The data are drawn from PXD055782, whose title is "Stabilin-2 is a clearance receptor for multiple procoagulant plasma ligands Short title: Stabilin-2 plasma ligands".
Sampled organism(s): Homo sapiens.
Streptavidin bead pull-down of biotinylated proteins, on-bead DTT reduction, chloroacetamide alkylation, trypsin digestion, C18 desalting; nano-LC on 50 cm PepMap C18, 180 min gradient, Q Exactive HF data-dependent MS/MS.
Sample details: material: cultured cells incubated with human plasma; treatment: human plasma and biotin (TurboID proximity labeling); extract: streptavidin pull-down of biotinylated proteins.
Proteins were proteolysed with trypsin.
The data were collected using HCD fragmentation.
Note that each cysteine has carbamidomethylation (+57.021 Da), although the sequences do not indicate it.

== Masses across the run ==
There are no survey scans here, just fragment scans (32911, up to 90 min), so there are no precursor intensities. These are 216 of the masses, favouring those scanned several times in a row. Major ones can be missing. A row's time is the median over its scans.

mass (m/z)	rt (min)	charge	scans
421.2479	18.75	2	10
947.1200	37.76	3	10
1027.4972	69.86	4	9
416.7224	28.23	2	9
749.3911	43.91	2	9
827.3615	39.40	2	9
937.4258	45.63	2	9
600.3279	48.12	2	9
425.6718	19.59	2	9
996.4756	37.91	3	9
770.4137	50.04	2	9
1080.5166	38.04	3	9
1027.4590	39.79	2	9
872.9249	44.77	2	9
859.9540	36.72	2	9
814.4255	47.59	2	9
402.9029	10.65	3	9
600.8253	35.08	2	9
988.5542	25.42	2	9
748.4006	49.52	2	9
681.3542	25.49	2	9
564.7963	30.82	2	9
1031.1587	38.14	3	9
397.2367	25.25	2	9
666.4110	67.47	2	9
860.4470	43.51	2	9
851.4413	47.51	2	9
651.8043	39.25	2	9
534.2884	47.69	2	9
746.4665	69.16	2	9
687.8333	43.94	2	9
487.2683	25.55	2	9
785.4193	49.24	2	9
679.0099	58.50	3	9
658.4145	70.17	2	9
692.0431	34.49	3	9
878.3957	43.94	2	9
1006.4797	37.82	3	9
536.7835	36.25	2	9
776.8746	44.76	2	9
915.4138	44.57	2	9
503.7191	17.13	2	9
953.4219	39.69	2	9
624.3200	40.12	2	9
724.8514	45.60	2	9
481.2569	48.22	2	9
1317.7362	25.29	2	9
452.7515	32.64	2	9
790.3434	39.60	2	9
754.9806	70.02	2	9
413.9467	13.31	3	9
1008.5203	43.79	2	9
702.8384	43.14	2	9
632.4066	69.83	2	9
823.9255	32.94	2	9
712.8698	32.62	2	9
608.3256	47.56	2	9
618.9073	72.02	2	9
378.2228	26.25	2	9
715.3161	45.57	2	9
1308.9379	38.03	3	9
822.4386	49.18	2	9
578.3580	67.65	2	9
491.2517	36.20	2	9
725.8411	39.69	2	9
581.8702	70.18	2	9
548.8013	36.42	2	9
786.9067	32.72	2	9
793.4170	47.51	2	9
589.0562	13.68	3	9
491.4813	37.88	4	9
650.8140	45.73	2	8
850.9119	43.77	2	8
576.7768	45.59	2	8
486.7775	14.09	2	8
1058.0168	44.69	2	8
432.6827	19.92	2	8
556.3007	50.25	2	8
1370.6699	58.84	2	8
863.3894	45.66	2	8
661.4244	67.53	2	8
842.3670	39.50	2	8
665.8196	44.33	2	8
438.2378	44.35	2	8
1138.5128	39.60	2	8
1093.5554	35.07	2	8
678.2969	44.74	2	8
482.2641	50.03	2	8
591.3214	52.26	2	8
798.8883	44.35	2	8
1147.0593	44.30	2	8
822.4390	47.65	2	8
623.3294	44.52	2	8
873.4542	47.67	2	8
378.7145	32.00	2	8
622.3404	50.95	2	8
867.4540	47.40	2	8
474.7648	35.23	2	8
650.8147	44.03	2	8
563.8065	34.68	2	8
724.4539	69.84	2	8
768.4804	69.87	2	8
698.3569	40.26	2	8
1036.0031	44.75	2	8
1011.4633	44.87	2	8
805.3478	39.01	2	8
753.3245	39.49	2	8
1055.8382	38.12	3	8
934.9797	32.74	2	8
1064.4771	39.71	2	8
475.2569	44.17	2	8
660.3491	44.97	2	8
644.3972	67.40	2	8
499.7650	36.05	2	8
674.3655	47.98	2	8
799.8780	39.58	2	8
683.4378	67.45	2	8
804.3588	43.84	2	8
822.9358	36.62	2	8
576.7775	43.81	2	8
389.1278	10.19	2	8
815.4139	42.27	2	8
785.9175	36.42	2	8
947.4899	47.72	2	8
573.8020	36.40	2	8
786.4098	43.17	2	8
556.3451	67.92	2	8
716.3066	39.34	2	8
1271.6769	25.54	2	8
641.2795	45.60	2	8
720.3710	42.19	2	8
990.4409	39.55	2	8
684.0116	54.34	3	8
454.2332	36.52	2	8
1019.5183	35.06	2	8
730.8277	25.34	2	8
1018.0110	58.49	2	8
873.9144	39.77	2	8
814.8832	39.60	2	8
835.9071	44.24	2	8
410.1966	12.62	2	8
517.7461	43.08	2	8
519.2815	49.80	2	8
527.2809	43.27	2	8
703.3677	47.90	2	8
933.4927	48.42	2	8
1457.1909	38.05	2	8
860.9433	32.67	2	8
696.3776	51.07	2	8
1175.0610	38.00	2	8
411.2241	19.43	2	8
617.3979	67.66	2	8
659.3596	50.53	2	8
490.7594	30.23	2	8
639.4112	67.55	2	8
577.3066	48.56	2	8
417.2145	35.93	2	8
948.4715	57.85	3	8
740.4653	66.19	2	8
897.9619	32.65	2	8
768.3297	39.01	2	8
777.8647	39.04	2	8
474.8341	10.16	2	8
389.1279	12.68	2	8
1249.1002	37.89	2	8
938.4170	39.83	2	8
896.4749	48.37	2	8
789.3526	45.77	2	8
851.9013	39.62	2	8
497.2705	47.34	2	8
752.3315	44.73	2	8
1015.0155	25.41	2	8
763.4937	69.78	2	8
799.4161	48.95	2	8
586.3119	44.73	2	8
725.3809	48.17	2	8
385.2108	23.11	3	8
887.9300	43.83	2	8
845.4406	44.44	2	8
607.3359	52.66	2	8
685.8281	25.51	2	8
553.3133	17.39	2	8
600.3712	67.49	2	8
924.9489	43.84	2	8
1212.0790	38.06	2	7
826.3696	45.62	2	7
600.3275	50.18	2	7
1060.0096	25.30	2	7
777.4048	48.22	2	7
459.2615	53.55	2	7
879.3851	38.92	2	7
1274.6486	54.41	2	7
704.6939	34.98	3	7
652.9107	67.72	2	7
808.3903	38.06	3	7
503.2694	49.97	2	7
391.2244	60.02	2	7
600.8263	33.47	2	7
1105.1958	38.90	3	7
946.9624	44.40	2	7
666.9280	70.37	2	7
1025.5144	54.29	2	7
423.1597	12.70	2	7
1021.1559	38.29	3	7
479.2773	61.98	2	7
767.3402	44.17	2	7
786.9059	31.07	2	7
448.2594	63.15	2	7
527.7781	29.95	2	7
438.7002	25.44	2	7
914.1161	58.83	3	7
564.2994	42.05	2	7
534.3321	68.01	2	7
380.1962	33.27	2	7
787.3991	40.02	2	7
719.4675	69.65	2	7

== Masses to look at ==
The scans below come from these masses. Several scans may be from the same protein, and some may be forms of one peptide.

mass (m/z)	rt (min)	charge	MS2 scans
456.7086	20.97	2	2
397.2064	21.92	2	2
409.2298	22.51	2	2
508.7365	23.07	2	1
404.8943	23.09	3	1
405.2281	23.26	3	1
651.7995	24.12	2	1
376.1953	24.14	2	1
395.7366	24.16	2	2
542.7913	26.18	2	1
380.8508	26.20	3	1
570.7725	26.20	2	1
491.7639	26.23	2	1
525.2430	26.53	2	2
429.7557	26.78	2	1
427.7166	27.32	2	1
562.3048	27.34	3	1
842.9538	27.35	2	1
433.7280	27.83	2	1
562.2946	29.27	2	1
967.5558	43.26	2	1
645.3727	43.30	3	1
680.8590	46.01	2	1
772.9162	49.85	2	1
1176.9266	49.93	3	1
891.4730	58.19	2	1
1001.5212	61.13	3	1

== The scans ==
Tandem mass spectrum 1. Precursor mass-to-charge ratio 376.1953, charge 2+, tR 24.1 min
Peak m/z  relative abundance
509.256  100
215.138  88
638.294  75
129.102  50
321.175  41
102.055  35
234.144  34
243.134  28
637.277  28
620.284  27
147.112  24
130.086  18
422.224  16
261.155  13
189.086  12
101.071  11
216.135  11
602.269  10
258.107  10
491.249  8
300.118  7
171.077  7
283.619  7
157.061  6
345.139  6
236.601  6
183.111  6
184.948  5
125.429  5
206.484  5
Marked peaks: 147.112 is y1 +K, 234.144 is y2 +S, 321.175 is y3 +S, 422.224 is y4 +T, 509.256 is y5 +S, 638.294 is y6 +E, 243.134 is b2 +LE, 129.102 is y1-H2O, 130.086 is y1-NH3, 216.135 is y2-H2O, 491.249 is y5-H2O, 620.284 is y6-H2O, 215.138 is a2, 171.077 is internal ST-H2O, 189.086 is internal ST, 102.055 is immonium E
Matches:
1) LESTSSK	very strong, 99%
Source protein: E3 ubiquitin-protein ligase RBBP6 (RBBP6, Q7Z6E9)

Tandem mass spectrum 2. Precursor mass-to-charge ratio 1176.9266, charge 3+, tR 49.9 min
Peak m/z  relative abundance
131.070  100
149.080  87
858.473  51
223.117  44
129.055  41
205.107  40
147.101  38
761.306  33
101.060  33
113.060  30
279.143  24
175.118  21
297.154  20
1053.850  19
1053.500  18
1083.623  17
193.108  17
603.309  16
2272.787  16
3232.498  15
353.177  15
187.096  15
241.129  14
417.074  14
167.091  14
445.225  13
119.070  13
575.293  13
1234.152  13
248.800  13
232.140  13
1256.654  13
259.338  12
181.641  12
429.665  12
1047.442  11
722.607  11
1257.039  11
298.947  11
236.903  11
Marked peaks: nothing assigned
Matches: unassigned

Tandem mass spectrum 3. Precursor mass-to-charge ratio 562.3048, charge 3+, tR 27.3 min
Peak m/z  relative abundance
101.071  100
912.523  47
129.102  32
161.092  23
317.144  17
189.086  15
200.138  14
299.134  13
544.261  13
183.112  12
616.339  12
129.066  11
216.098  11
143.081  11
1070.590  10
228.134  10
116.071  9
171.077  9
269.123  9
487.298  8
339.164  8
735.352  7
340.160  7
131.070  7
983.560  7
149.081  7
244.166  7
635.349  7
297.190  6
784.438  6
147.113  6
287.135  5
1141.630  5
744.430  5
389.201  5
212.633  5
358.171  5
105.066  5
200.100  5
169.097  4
Marked peaks: 147.113 is y1 +K, 487.298 is y4 +SPR, 616.339 is y5 +E, 744.430 is y6 +K, 912.523 is y8 +PA, 983.560 is y9 +A, 1070.590 is y10 +S, 1141.630 is y11 +A, 635.349 is y13^2 +GA, 189.086 is b2 +TS, 317.144 is b3 +Q, 129.102 is y1-H2O, 171.077 is b2-H2O, 299.134 is b3-H2O, 161.092 is a2, 200.100 is internal GAA, 228.134 is internal VGA, 287.135 is internal GAAS, 297.190 is internal PAK, 101.071 is immonium Q
Matches:
1) TSQVGAASAPAKESPRK	very strong, 99%
Source protein: Treacle protein (TCOF1, Q13428)

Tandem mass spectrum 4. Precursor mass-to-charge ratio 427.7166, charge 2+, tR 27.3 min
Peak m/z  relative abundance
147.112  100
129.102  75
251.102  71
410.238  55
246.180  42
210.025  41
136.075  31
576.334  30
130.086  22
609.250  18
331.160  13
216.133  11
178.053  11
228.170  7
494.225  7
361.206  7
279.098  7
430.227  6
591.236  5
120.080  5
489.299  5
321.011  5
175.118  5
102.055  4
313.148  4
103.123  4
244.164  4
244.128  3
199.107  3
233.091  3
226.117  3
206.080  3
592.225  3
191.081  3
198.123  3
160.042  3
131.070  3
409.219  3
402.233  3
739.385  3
Marked peaks: 147.112 is y1 +K, 246.180 is y2 +V, 361.206 is y3 +D, 489.299 is y4 +K, 576.334 is y5 +S, 739.385 is y6 +Y, 279.098 is b2 +DY, 494.225 is b4 +SK, 609.250 is b5 +D, 129.102 is y1-H2O, 130.086 is y1-NH3, 228.170 is y2-H2O, 591.236 is b5-H2O, 592.225 is b5-NH3, 251.102 is a2, 198.123 is internal SK-H2O, 216.133 is internal SK, 244.128 is internal KD, 313.148 is internal SKD-H2O, 331.160 is internal SKD, 430.227 is internal SKDV, 136.075 is immonium Y
Matches:
1) DYSKDVK	very strong, 99%
Source protein: E3 ubiquitin-protein ligase RBBP6 (RBBP6, Q7Z6E9)

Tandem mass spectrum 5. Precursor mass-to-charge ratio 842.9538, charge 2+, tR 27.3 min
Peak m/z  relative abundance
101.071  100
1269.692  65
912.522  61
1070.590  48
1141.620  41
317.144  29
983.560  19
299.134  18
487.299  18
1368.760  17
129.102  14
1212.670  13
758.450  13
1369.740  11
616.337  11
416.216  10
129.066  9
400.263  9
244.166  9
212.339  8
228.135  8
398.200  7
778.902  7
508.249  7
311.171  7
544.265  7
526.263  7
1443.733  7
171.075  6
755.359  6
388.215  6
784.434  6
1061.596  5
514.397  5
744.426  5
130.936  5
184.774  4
Same neutral mass as scan 3, in a different charge state and at about the same time. The peaks in common include that scan's b3, y4, y5, y6, y8, y9, y10 and y11.
Marked peaks: 400.263 is y3 +PRK, 487.299 is y4 +S, 616.337 is y5 +E, 744.426 is y6 +K, 912.522 is y8 +PA, 983.560 is y9 +A, 1070.590 is y10 +S, 1141.620 is y11 +A, 1212.670 is y12 +A, 1269.692 is y13 +G, 1368.760 is y14 +V, 317.144 is b3 +TSQ, 416.216 is b4 +V, 544.265 is b6 +GA, 129.102 is y1-H2O, 171.075 is b2-H2O, 299.134 is b3-H2O, 398.200 is b4-H2O, 526.263 is b6-H2O, 755.359 is b9-H2O, 388.215 is a4, 129.066 is internal GA, 228.135 is internal QV, 101.071 is immonium Q
Matches:
1) TSQVGAASAPAKESPRK	very strong, 99%
Source protein: Treacle protein (TCOF1, Q13428)

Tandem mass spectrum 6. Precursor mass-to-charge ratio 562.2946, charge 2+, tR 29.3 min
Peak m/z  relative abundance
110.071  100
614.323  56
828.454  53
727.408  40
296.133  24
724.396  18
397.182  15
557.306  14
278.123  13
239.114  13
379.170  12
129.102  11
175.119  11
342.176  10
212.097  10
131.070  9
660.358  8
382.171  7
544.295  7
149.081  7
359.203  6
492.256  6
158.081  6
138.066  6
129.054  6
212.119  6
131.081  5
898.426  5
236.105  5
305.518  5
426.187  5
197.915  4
Marked peaks: 175.119 is y1 +R, 359.203 is y3 +PS, 557.306 is y5 +PT, 614.323 is y6 +G, 727.408 is y7 +L, 828.454 is y8 +T, 296.133 is b3 +SAH, 397.182 is b4 +T, 342.176 is y3-NH3, 278.123 is b3-H2O, 379.170 is b4-H2O, 492.256 is b5-H2O, 131.081 is a2, 239.114 is internal HT, 110.071 is immonium H
Matches:
1) SAHTLGPTPSR	very strong, 99%
Source protein: Treacle protein (TCOF1, Q13428)

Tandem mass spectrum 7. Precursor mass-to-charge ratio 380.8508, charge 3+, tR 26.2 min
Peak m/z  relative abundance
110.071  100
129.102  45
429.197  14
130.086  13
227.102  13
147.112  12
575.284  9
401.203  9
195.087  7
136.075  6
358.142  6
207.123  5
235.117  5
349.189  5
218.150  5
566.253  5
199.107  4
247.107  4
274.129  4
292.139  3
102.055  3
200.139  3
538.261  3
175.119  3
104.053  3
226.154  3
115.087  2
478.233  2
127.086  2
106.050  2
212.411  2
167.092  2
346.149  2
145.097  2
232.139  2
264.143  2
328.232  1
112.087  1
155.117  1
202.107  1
Marked peaks: 147.112 is y1 +K, 218.150 is y2 +A, 349.189 is y3 +M, 478.233 is y4 +E, 575.284 is y5 +P, 195.087 is b2 +HG, 292.139 is b3 +P, 429.197 is b4 +H, 566.253 is b5 +H, 129.102 is y1-H2O, 130.086 is y1-NH3, 200.139 is y2-H2O, 274.129 is b3-H2O, 167.092 is a2, 264.143 is a3, 401.203 is a4, 538.261 is a5, 199.107 is internal PE-CO, 207.123 is internal PH-CO, 227.102 is internal PE, 235.117 is internal PH, 358.142 is internal PEM, 102.055 is immonium E, 104.053 is immonium M, 110.071 is immonium H
Matches:
1) HGPHHPEMAK	very strong, 99%
Source protein: GPI ethanolamine phosphate transferase 3, catalytic subunit (PIGO, Q8TEQ8)

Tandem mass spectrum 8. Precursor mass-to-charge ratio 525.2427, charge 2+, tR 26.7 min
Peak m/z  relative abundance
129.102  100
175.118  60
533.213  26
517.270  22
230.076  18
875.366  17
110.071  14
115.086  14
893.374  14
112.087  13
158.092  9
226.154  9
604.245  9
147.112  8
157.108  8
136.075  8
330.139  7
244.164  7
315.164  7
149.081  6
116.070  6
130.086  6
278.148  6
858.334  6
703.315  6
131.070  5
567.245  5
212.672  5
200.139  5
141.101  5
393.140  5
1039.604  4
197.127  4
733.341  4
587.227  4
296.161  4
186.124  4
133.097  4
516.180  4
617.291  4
Marked peaks: 175.118 is y1 +R, 517.270 is y5, 733.341 is y7 +TD, 893.374 is y8 +C, 533.213 is b4, 604.245 is b5 +A, 703.315 is b6 +V, 875.366 is b8 +GD, 157.108 is y1-H2O, 158.092 is y1-NH3, 330.139 is y3-NH3, 516.180 is b4-NH3, 587.227 is b5-NH3, 858.334 is b8-NH3, 112.087 is immonium R-NH3
Matches:
1) RCTDAVGDR	very strong, 99%
Source protein: Complement component C9 (C9, P02748)

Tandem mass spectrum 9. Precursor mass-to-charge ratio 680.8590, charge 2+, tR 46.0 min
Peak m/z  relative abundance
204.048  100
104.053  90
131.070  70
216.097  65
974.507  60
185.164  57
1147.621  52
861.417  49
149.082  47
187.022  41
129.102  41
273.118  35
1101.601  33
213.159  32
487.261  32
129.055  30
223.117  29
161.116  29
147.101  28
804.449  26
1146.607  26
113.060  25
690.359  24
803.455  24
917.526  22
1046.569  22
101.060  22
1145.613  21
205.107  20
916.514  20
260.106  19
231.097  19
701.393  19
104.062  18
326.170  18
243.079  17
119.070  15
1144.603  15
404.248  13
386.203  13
Marked peaks: 487.261 is y5, 701.393 is y7 +TI, 861.417 is y8 +C, 974.507 is y9 +I, 1144.603 is y11 +GI, 216.097 is b2 +NT, 273.118 is b3 +G, 386.203 is b4 +I, 1145.613 is y11 13C, 1146.607 is y11 13C2
Matches:
1) NTGIICTIGPASR as its M+1 isotope	strong, 90%

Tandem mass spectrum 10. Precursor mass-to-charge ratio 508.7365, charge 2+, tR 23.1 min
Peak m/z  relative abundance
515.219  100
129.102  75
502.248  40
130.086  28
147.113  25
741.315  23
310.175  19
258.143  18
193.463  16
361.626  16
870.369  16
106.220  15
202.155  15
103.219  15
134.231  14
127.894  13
Marked peaks: 147.113 is y1 +K, 502.248 is y4 +PEE, 515.219 is b5, 741.315 is b7 +PE, 129.102 is y1-H2O, 130.086 is y1-NH3, 258.143 is y2-H2O
Matches:
1) REGGDPEEK	strong, 85%
Source protein: Multiple myeloma tumor-associated protein 2 (MMTAG2, Q9BU76)

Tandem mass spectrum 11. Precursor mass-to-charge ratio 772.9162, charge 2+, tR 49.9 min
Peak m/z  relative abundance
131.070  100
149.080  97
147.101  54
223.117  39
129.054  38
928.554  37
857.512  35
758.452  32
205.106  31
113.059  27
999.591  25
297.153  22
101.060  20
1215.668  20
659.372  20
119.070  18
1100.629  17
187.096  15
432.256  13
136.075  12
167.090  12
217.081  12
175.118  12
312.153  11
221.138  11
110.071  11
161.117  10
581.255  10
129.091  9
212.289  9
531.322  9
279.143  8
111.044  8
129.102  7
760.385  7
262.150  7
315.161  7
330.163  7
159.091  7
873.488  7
Marked peaks: 175.118 is y1 +R, 262.150 is y2 +S, 432.256 is y4 +GI, 531.322 is y5 +V, 659.372 is y6 +Q, 758.452 is y7 +V, 857.512 is y8 +V, 928.554 is y9 +A, 999.591 is y10 +A, 1100.629 is y11 +T, 1215.668 is y12 +D, 217.081 is b2 +ES, 330.163 is b3 +L, 312.153 is b3-H2O
Matches:
1) ESLDTAAVVQVGISR	very strong, 99%
Source protein: E3 ubiquitin-protein ligase RBBP6 (RBBP6, Q7Z6E9)

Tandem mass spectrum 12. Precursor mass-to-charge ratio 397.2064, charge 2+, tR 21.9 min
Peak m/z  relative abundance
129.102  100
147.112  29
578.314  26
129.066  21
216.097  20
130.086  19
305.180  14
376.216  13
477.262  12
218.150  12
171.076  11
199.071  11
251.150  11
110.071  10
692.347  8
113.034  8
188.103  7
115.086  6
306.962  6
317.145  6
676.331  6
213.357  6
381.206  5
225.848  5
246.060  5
Marked peaks: 147.112 is y1 +K, 218.150 is y2 +A, 305.180 is y3 +S, 376.216 is y4 +A, 477.262 is y5 +T, 578.314 is y6 +T, 692.347 is y7 +N, 216.097 is b2 +TN, 317.145 is b3 +T, 129.102 is y1-H2O, 130.086 is y1-NH3, 199.071 is b2-NH3, 188.103 is a2
Matches:
1) TNTTASAK	very strong, 99%
Source protein: Treacle protein (TCOF1, Q13428)

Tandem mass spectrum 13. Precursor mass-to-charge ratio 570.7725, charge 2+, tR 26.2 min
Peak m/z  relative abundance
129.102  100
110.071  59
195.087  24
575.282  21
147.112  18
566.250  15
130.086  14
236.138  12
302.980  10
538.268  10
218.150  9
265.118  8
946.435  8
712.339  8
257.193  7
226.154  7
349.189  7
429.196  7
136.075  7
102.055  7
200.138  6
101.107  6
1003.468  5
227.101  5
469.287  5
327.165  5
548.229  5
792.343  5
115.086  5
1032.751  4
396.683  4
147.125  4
The same neutral mass as scan 7, in a different charge state and at about the same time. Shared peaks include that scan's b2, b4, b5, y1, y2, y3 and y5.
Marked peaks: 147.112 is y1 +K, 218.150 is y2 +A, 349.189 is y3 +M, 575.282 is y5 +PE, 712.339 is y6 +H, 946.435 is y8 +PH, 1003.468 is y9 +G, 195.087 is b2 +HG, 429.196 is b4 +PH, 566.250 is b5 +H, 792.343 is b7 +PE, 396.683 is b7^2, 129.102 is y1-H2O, 130.086 is y1-NH3, 200.138 is y2-H2O, 227.101 is internal PE, 101.107 is immonium K, 102.055 is immonium E, 110.071 is immonium H
Matches:
1) HGPHHPEMAK	very strong, 99%
Source protein: GPI ethanolamine phosphate transferase 3, catalytic subunit (PIGO, Q8TEQ8)

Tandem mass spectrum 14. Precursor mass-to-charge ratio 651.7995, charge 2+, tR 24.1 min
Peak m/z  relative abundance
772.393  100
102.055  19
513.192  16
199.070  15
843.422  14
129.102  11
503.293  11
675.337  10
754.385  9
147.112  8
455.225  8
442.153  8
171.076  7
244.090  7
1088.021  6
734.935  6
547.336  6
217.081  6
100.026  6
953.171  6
Marked peaks: 147.112 is y1 +K, 503.293 is y5, 675.337 is y7 +GD, 772.393 is y8 +P, 843.422 is y9 +A, 217.081 is b2 +ES, 129.102 is y1-H2O, 754.385 is y8-H2O, 199.070 is b2-H2O, 442.153 is b4-H2O, 513.192 is b5-H2O, 102.055 is a1, 244.090 is internal EN, 455.225 is internal PGDGK
Matches:
1) ESENAPGDGKGNK	very strong, 99%
Source protein: E3 ubiquitin-protein ligase RBBP6 (RBBP6, Q7Z6E9)

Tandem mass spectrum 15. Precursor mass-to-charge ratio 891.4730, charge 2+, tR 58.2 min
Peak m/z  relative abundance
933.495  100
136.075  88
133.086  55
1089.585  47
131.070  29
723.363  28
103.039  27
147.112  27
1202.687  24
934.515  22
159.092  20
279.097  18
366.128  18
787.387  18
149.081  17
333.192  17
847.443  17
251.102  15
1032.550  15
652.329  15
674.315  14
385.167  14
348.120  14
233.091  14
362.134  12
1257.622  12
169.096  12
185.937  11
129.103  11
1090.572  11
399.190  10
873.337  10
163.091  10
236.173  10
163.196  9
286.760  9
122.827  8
Marked peaks: 147.112 is y1 +K, 652.329 is y5, 723.363 is y6 +A, 933.495 is y8 +PI, 1089.585 is y10 +GV, 1202.687 is y11 +L, 251.102 is b2 +YS, 129.103 is y1-H2O, 233.091 is b2-H2O, 362.134 is b3-H2O, 279.097 is internal YD, 674.315 is internal PIAYDN, 136.075 is immonium Y
Matches:
1) YSESLLGVPIAYDNIK	strong, 90%
Source protein: DNA-directed RNA polymerase I subunit RPA43 (POLR1F, Q3B726)

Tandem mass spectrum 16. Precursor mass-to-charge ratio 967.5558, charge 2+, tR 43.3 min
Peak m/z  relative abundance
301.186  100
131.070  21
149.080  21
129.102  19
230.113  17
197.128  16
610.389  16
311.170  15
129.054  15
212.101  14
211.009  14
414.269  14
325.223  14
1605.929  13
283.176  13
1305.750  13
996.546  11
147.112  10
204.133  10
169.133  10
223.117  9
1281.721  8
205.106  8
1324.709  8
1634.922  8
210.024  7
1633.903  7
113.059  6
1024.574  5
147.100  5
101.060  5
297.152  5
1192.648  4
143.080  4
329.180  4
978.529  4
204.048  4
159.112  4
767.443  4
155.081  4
Marked peaks: 147.112 is y1 +K, 204.133 is y2 +G, 301.186 is y3 +P, 414.269 is y4 +L, 610.389 is y6 +PV, 1024.574 is y11, 1281.721 is y14 +GSL, 1605.929 is y17 +PVK, 143.080 is b2 +AA, 230.113 is b3 +S, 329.180 is b4 +V, 1324.709 is b15, 129.102 is y1-H2O, 283.176 is y3-H2O, 212.101 is b3-H2O, 311.170 is b4-H2O, 155.081 is internal PG, 169.133 is internal VP-CO, 197.128 is internal VP, 325.223 is internal PVK
Matches:
1) AASVPVKGSLGQGTAPVLPGK	very strong, 99%
Source protein: Treacle protein (TCOF1, Q13428)

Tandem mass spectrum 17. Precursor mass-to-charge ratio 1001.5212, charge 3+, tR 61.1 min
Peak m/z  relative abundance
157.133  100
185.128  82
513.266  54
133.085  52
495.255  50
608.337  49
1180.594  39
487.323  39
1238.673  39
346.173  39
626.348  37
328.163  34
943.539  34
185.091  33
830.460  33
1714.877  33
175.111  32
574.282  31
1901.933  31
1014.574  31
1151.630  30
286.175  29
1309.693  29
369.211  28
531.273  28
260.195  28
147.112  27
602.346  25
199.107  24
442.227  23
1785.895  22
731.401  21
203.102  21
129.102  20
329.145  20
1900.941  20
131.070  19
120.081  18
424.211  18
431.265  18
Marked peaks: 147.112 is y1 +K, 260.195 is y2 +I, 487.323 is y4 +NL, 602.346 is y5 +D, 731.401 is y6 +E, 830.460 is y7 +V, 943.539 is y8 +I, 1014.574 is y9 +A, 1151.630 is y10 +H, 1238.673 is y11 +S, 1309.693 is y12 +A, 1714.877 is y16, 1785.895 is y17 +A, 1900.941 is y18 +D, 185.128 is b2 +AL, 286.175 is b3 +T, 531.273 is b6 +TGS, 129.102 is y1-H2O, 369.211 is b4-H2O, 513.266 is b6-H2O, 626.348 is b7-H2O, 157.133 is a2, 185.091 is internal TT-H2O, 199.107 is internal PT, 203.102 is internal TT, 328.163 is internal PTF-H2O, 346.173 is internal PTF, 574.282 is internal PTFID, 120.081 is immonium F, 1901.933 is y18 13C
Matches:
1) ALTTGSLPTFIDAGSNFASHAIVEDNLIK	very strong, 99%
Source protein: GPI ethanolamine phosphate transferase 3, catalytic subunit (PIGO, Q8TEQ8)

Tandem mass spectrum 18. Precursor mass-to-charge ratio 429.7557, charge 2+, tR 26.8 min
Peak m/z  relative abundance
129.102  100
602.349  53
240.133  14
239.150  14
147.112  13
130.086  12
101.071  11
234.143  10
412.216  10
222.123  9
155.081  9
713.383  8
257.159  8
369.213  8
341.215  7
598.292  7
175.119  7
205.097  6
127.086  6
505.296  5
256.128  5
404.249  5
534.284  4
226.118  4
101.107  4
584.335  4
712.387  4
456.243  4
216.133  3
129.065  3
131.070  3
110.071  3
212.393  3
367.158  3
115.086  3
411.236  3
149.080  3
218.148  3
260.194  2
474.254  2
Marked peaks: 147.112 is y1 +K, 234.143 is y2 +S, 404.249 is y4 +GL, 505.296 is y5 +T, 602.349 is y6 +P, 257.159 is b2 +KQ, 129.102 is y1-H2O, 130.086 is y1-NH3, 216.133 is y2-H2O, 584.335 is y6-H2O, 713.383 is y7-NH3, 239.150 is b2-H2O, 240.133 is b2-NH3, 101.107 is a1, 226.118 is internal QP, 256.128 is internal PTG, 369.213 is internal PTGL, 456.243 is internal PTGLS, 101.071 is immonium Q
Matches:
1) KQPTGLSK	very strong, 99%
Source protein: Multiple myeloma tumor-associated protein 2 (MMTAG2, Q9BU76)

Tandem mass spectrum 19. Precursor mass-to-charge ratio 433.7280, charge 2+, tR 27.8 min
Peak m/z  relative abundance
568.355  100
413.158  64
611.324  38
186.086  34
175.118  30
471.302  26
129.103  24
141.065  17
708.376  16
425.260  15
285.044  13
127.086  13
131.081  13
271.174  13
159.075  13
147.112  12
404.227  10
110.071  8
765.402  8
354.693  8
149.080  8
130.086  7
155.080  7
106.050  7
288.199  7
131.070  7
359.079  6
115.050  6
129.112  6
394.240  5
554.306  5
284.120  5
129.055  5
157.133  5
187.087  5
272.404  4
Marked peaks: 175.118 is y1 +R, 288.199 is y2 +L, 425.260 is y3 +H, 554.306 is y4 +E, 611.324 is y5 +G, 708.376 is y6 +P, 354.693 is y6^2, 765.402 is y7 +G, 159.075 is b2 +TG, 271.174 is y2-NH3, 141.065 is b2-H2O, 131.081 is a2, 110.071 is immonium H, 129.112 is immonium R
Matches:
1) TGPGEHLR	very strong, 99%
Source protein: Thrombospondin-1 (THBS1, P07996) (or a close relative)

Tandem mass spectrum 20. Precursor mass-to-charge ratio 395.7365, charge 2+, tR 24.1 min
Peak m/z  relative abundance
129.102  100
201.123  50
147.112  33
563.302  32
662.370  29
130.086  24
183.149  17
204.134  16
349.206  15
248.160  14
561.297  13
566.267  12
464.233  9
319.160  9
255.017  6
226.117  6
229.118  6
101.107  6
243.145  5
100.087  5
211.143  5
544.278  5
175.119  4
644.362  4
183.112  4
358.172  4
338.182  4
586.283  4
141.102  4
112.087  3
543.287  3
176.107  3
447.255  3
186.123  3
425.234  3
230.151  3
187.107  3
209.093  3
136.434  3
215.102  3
Marked peaks: 147.112 is y1 +K, 248.160 is y2 +T, 349.206 is y3 +T, 464.233 is y4 +D, 563.302 is y5 +V, 662.370 is y6 +V, 644.362 is b6, 129.102 is y1-H2O, 130.086 is y1-NH3, 230.151 is y2-H2O, 211.143 is b2-NH3, 425.234 is b4-NH3, 101.107 is a1
Matches:
1) KVVDTTK	very strong, 99%
Source protein: Treacle protein (TCOF1, Q13428)

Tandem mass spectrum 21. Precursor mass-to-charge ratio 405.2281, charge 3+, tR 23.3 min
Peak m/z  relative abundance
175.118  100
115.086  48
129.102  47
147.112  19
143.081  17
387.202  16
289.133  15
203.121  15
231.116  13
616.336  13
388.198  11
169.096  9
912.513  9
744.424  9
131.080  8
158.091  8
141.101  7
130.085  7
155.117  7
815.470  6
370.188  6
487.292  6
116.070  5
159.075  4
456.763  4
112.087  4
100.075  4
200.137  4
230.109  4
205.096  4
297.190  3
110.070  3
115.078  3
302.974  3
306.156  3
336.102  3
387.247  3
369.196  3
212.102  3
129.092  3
Marked peaks: 147.112 is y1 +K, 487.292 is y4 +SPR, 616.336 is y5 +E, 744.424 is y6 +K, 815.470 is y7 +A, 912.513 is y8 +P, 456.763 is y8^2, 143.081 is b2 +AA, 230.109 is b3 +S, 129.102 is y1-H2O, 130.085 is y1-NH3, 212.102 is b3-H2O, 115.086 is a2, 297.190 is internal PAK, 112.087 is immonium R-NH3
Matches:
1) AASAPAKESPRK as its M+1 isotope	very strong, 99%
Source protein: Treacle protein (TCOF1, Q13428)

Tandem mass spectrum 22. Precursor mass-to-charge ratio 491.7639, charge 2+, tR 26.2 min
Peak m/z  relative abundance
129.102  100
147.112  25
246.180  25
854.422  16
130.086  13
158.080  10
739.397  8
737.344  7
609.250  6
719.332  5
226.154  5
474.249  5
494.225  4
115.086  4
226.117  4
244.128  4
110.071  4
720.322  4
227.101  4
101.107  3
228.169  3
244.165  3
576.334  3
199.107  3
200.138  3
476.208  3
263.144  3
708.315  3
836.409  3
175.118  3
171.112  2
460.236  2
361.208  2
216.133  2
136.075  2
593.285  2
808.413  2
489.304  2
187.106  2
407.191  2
Against scan 4, this peptide measures about 128.09 Da heavier. Recurring here: scan 4's y1, y2, y3, y4, y5 and y6. Moved by the same mass: scan 4's b2 to 407.191 (b3 here), b5 to 737.344 (b6 here).
Marked peaks: 147.112 is y1 +K, 246.180 is y2 +V, 361.208 is y3 +D, 489.304 is y4 +K, 576.334 is y5 +S, 739.397 is y6 +Y, 854.422 is y7 +D, 244.128 is b2 +KD, 407.191 is b3 +Y, 494.225 is b4 +S, 737.344 is b6 +KD, 836.409 is b7 +V, 129.102 is y1-H2O, 130.086 is y1-NH3, 228.169 is y2-H2O, 226.117 is b2-H2O, 227.101 is b2-NH3, 476.208 is b4-H2O, 719.332 is b6-H2O, 720.322 is b6-NH3, 101.107 is a1, 216.133 is a2, 808.413 is a7, 136.075 is immonium Y
Matches:
1) KDYSKDVK	very strong, 99%
Source protein: E3 ubiquitin-protein ligase RBBP6 (RBBP6, Q7Z6E9)

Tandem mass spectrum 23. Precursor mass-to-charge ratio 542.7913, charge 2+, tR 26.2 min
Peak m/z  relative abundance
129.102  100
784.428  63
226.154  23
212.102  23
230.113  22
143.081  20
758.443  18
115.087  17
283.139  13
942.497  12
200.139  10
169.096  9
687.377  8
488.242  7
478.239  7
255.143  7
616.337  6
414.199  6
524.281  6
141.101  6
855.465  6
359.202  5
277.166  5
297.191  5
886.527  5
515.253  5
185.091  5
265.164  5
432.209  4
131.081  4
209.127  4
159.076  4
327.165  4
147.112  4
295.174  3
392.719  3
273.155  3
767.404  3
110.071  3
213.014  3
Marked peaks: 359.202 is y3 +SPR, 488.242 is y4 +E, 616.337 is y5 +K, 687.377 is y6 +A, 784.428 is y7 +P, 392.719 is y7^2, 855.465 is y8 +A, 942.497 is y9 +S, 143.081 is b2 +AA, 230.113 is b3 +S, 255.143 is y2-NH3, 767.404 is y7-NH3, 212.102 is b3-H2O, 283.139 is b4-H2O, 115.087 is a2, 131.081 is internal AS-CO, 141.101 is internal AP-CO, 159.076 is internal AS, 169.096 is internal AP, 185.091 is internal SP, 200.139 is internal AK, 297.191 is internal PAK, 327.165 is internal ASAP
Matches:
1) AASAPAKESPR	very strong, 99%
Source protein: Treacle protein (TCOF1, Q13428)

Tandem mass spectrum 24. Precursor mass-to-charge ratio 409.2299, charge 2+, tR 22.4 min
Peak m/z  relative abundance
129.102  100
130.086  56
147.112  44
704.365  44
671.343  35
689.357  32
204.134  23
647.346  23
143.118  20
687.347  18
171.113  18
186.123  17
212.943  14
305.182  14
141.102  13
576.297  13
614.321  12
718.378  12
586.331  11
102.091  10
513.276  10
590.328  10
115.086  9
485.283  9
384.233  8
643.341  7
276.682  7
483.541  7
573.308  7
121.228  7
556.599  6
Marked peaks: 147.112 is y1 +K, 204.134 is y2 +G, 305.182 is y3 +T, 590.328 is y5 +RE, 704.365 is y6 +N, 384.233 is b3 +LNR, 513.276 is b4 +E, 614.321 is b5 +T, 671.343 is b6 +G, 129.102 is y1-H2O, 130.086 is y1-NH3, 186.123 is y2-H2O, 687.347 is y6-NH3, 485.283 is a4, 586.331 is a5
Matches:
1) LNRETGK	very strong, 99%
Source protein: E3 ubiquitin-protein ligase RBBP6 (RBBP6, Q7Z6E9)

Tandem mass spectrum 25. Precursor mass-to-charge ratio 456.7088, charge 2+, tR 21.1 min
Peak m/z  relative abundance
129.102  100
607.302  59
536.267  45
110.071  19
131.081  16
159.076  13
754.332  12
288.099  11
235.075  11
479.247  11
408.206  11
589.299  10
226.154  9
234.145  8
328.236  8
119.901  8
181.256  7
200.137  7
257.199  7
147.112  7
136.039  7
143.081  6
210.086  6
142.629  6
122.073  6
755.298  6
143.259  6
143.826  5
Marked peaks: 147.112 is y1 +K, 234.145 is y2 +S, 408.206 is y4 +SS, 479.247 is y5 +A, 536.267 is y6 +G, 607.302 is y7 +A, 754.332 is y8 +M[Oxidation], 159.076 is b2 +AS, 129.102 is y1-H2O, 589.299 is y7-H2O, 288.099 is b3-H2O, 131.081 is a2, 235.075 is internal SM[Oxidation]
Matches:
1) ASM[Oxidation]AGASSSK	very strong, 99%
Source protein: Treacle protein (TCOF1, Q13428)

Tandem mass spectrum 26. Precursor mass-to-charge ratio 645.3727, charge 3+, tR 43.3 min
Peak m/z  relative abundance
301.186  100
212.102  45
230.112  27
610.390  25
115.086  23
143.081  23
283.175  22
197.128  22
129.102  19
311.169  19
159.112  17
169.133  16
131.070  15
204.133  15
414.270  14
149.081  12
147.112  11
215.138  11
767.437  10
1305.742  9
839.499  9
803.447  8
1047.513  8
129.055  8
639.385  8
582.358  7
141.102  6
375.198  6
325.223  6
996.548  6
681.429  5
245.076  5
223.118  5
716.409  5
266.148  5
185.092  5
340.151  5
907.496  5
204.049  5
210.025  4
Same neutral mass as scan 16, at another charge and at about the same time. Recurring here: that scan's b2, b3, y1, y2, y3, y4 and y6.
Marked peaks: 147.112 is y1 +K, 204.133 is y2 +G, 301.186 is y3 +P, 414.270 is y4 +L, 610.390 is y6 +PV, 681.429 is y7 +A, 839.499 is y9 +GT, 143.081 is b2 +AA, 230.112 is b3 +S, 129.102 is y1-H2O, 283.175 is y3-H2O, 212.102 is b3-H2O, 311.169 is b4-H2O, 115.086 is a2, 169.133 is internal VP-CO, 197.128 is internal VP, 325.223 is internal PVK, 582.358 is internal PVKGSL
Matches:
1) AASVPVKGSLGQGTAPVLPGK	strong, 90%
Source protein: Treacle protein (TCOF1, Q13428)

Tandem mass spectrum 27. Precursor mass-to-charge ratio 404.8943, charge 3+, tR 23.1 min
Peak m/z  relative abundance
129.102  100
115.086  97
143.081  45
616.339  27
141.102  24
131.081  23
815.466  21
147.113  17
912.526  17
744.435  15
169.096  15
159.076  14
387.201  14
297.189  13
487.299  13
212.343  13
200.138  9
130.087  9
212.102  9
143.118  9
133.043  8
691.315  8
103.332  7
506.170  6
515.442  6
Compared with scan 23, this peptide measures about 128.09 Da heavier. Recurring here: that scan's b2. Shifted by that mass: that scan's y3 to 487.299 (y4 here), y4 to 616.339 (y5 here), y5 to 744.435 (y6 here), y6 to 815.466 (y7 here), y7 to 912.526 (y8 here).
Marked peaks: 147.113 is y1 +K, 487.299 is y4 +SPR, 616.339 is y5 +E, 744.435 is y6 +K, 815.466 is y7 +A, 912.526 is y8 +P, 143.081 is b2 +AA, 129.102 is y1-H2O, 130.087 is y1-NH3, 212.102 is b3-H2O, 115.086 is a2, 131.081 is internal AS-CO, 141.102 is internal AP-CO, 159.076 is internal AS, 169.096 is internal AP, 200.138 is internal AK, 297.189 is internal PAK
Matches:
1) AASAPAKESPRK	very strong, 99%
Source protein: Treacle protein (TCOF1, Q13428)

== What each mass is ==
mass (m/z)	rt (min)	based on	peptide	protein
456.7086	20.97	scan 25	ASM[Oxidation]AGASSSK	TCOF1
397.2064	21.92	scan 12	TNTTASAK	TCOF1
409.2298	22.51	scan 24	LNRETGK	RBBP6
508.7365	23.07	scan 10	REGGDPEEK	MMTAG2
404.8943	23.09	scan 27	AASAPAKESPRK	TCOF1
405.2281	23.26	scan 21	AASAPAKESPRK as its M+1 isotope	TCOF1
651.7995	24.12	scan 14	ESENAPGDGKGNK	RBBP6
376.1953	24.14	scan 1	LESTSSK	RBBP6
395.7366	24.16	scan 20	KVVDTTK	TCOF1
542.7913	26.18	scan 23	AASAPAKESPR	TCOF1
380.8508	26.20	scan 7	HGPHHPEMAK	PIGO
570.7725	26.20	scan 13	HGPHHPEMAK	PIGO
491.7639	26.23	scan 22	KDYSKDVK	RBBP6
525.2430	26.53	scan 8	RCTDAVGDR	C9
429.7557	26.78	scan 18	KQPTGLSK	MMTAG2
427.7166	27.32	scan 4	DYSKDVK	RBBP6
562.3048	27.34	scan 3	TSQVGAASAPAKESPRK	TCOF1
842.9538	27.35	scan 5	TSQVGAASAPAKESPRK	TCOF1
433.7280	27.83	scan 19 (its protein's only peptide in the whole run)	TGPGEHLR	THBS1 (or a close relative) (rests on one peptide)
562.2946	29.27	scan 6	SAHTLGPTPSR	TCOF1
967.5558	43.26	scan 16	AASVPVKGSLGQGTAPVLPGK	TCOF1
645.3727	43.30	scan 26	AASVPVKGSLGQGTAPVLPGK	TCOF1
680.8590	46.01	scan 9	NTGIICTIGPASR as its M+1 isotope	-
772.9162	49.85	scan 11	ESLDTAAVVQVGISR	RBBP6
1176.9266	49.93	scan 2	unassigned	-
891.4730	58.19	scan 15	YSESLLGVPIAYDNIK	POLR1F
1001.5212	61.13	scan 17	ALTTGSLPTFIDAGSNFASHAIVEDNLIK	PIGO

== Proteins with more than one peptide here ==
- Scans 1, 4, 11, 14, 22 and 24: 6 peptides of E3 ubiquitin-protein ligase RBBP6 (RBBP6, Q7Z6E9). These scans cover residues 920-932, 1112-1119, 1211-1217, 1235-1241 and 1675-1689 of its 1792 residues.
- Scans 3, 5, 6, 12, 16, 20, 21, 23, 25, 26 and 27: 8 peptides of Treacle protein (TCOF1, Q13428). These scans cover residues 368-384, 648-655, 726-746, 1035-1044, 1168-1178 and 1329-1335 of its 1488 residues.
- Scans 7, 13 and 17: 2 peptides of GPI ethanolamine phosphate transferase 3, catalytic subunit (PIGO, Q8TEQ8). These scans cover residues 137-165 and 241-250 of its 1089 residues.
- Scans 10 and 18: 2 peptides of Multiple myeloma tumor-associated protein 2 (MMTAG2, Q9BU76). These scans cover residues 89-96 and 105-113 of its 263 residues.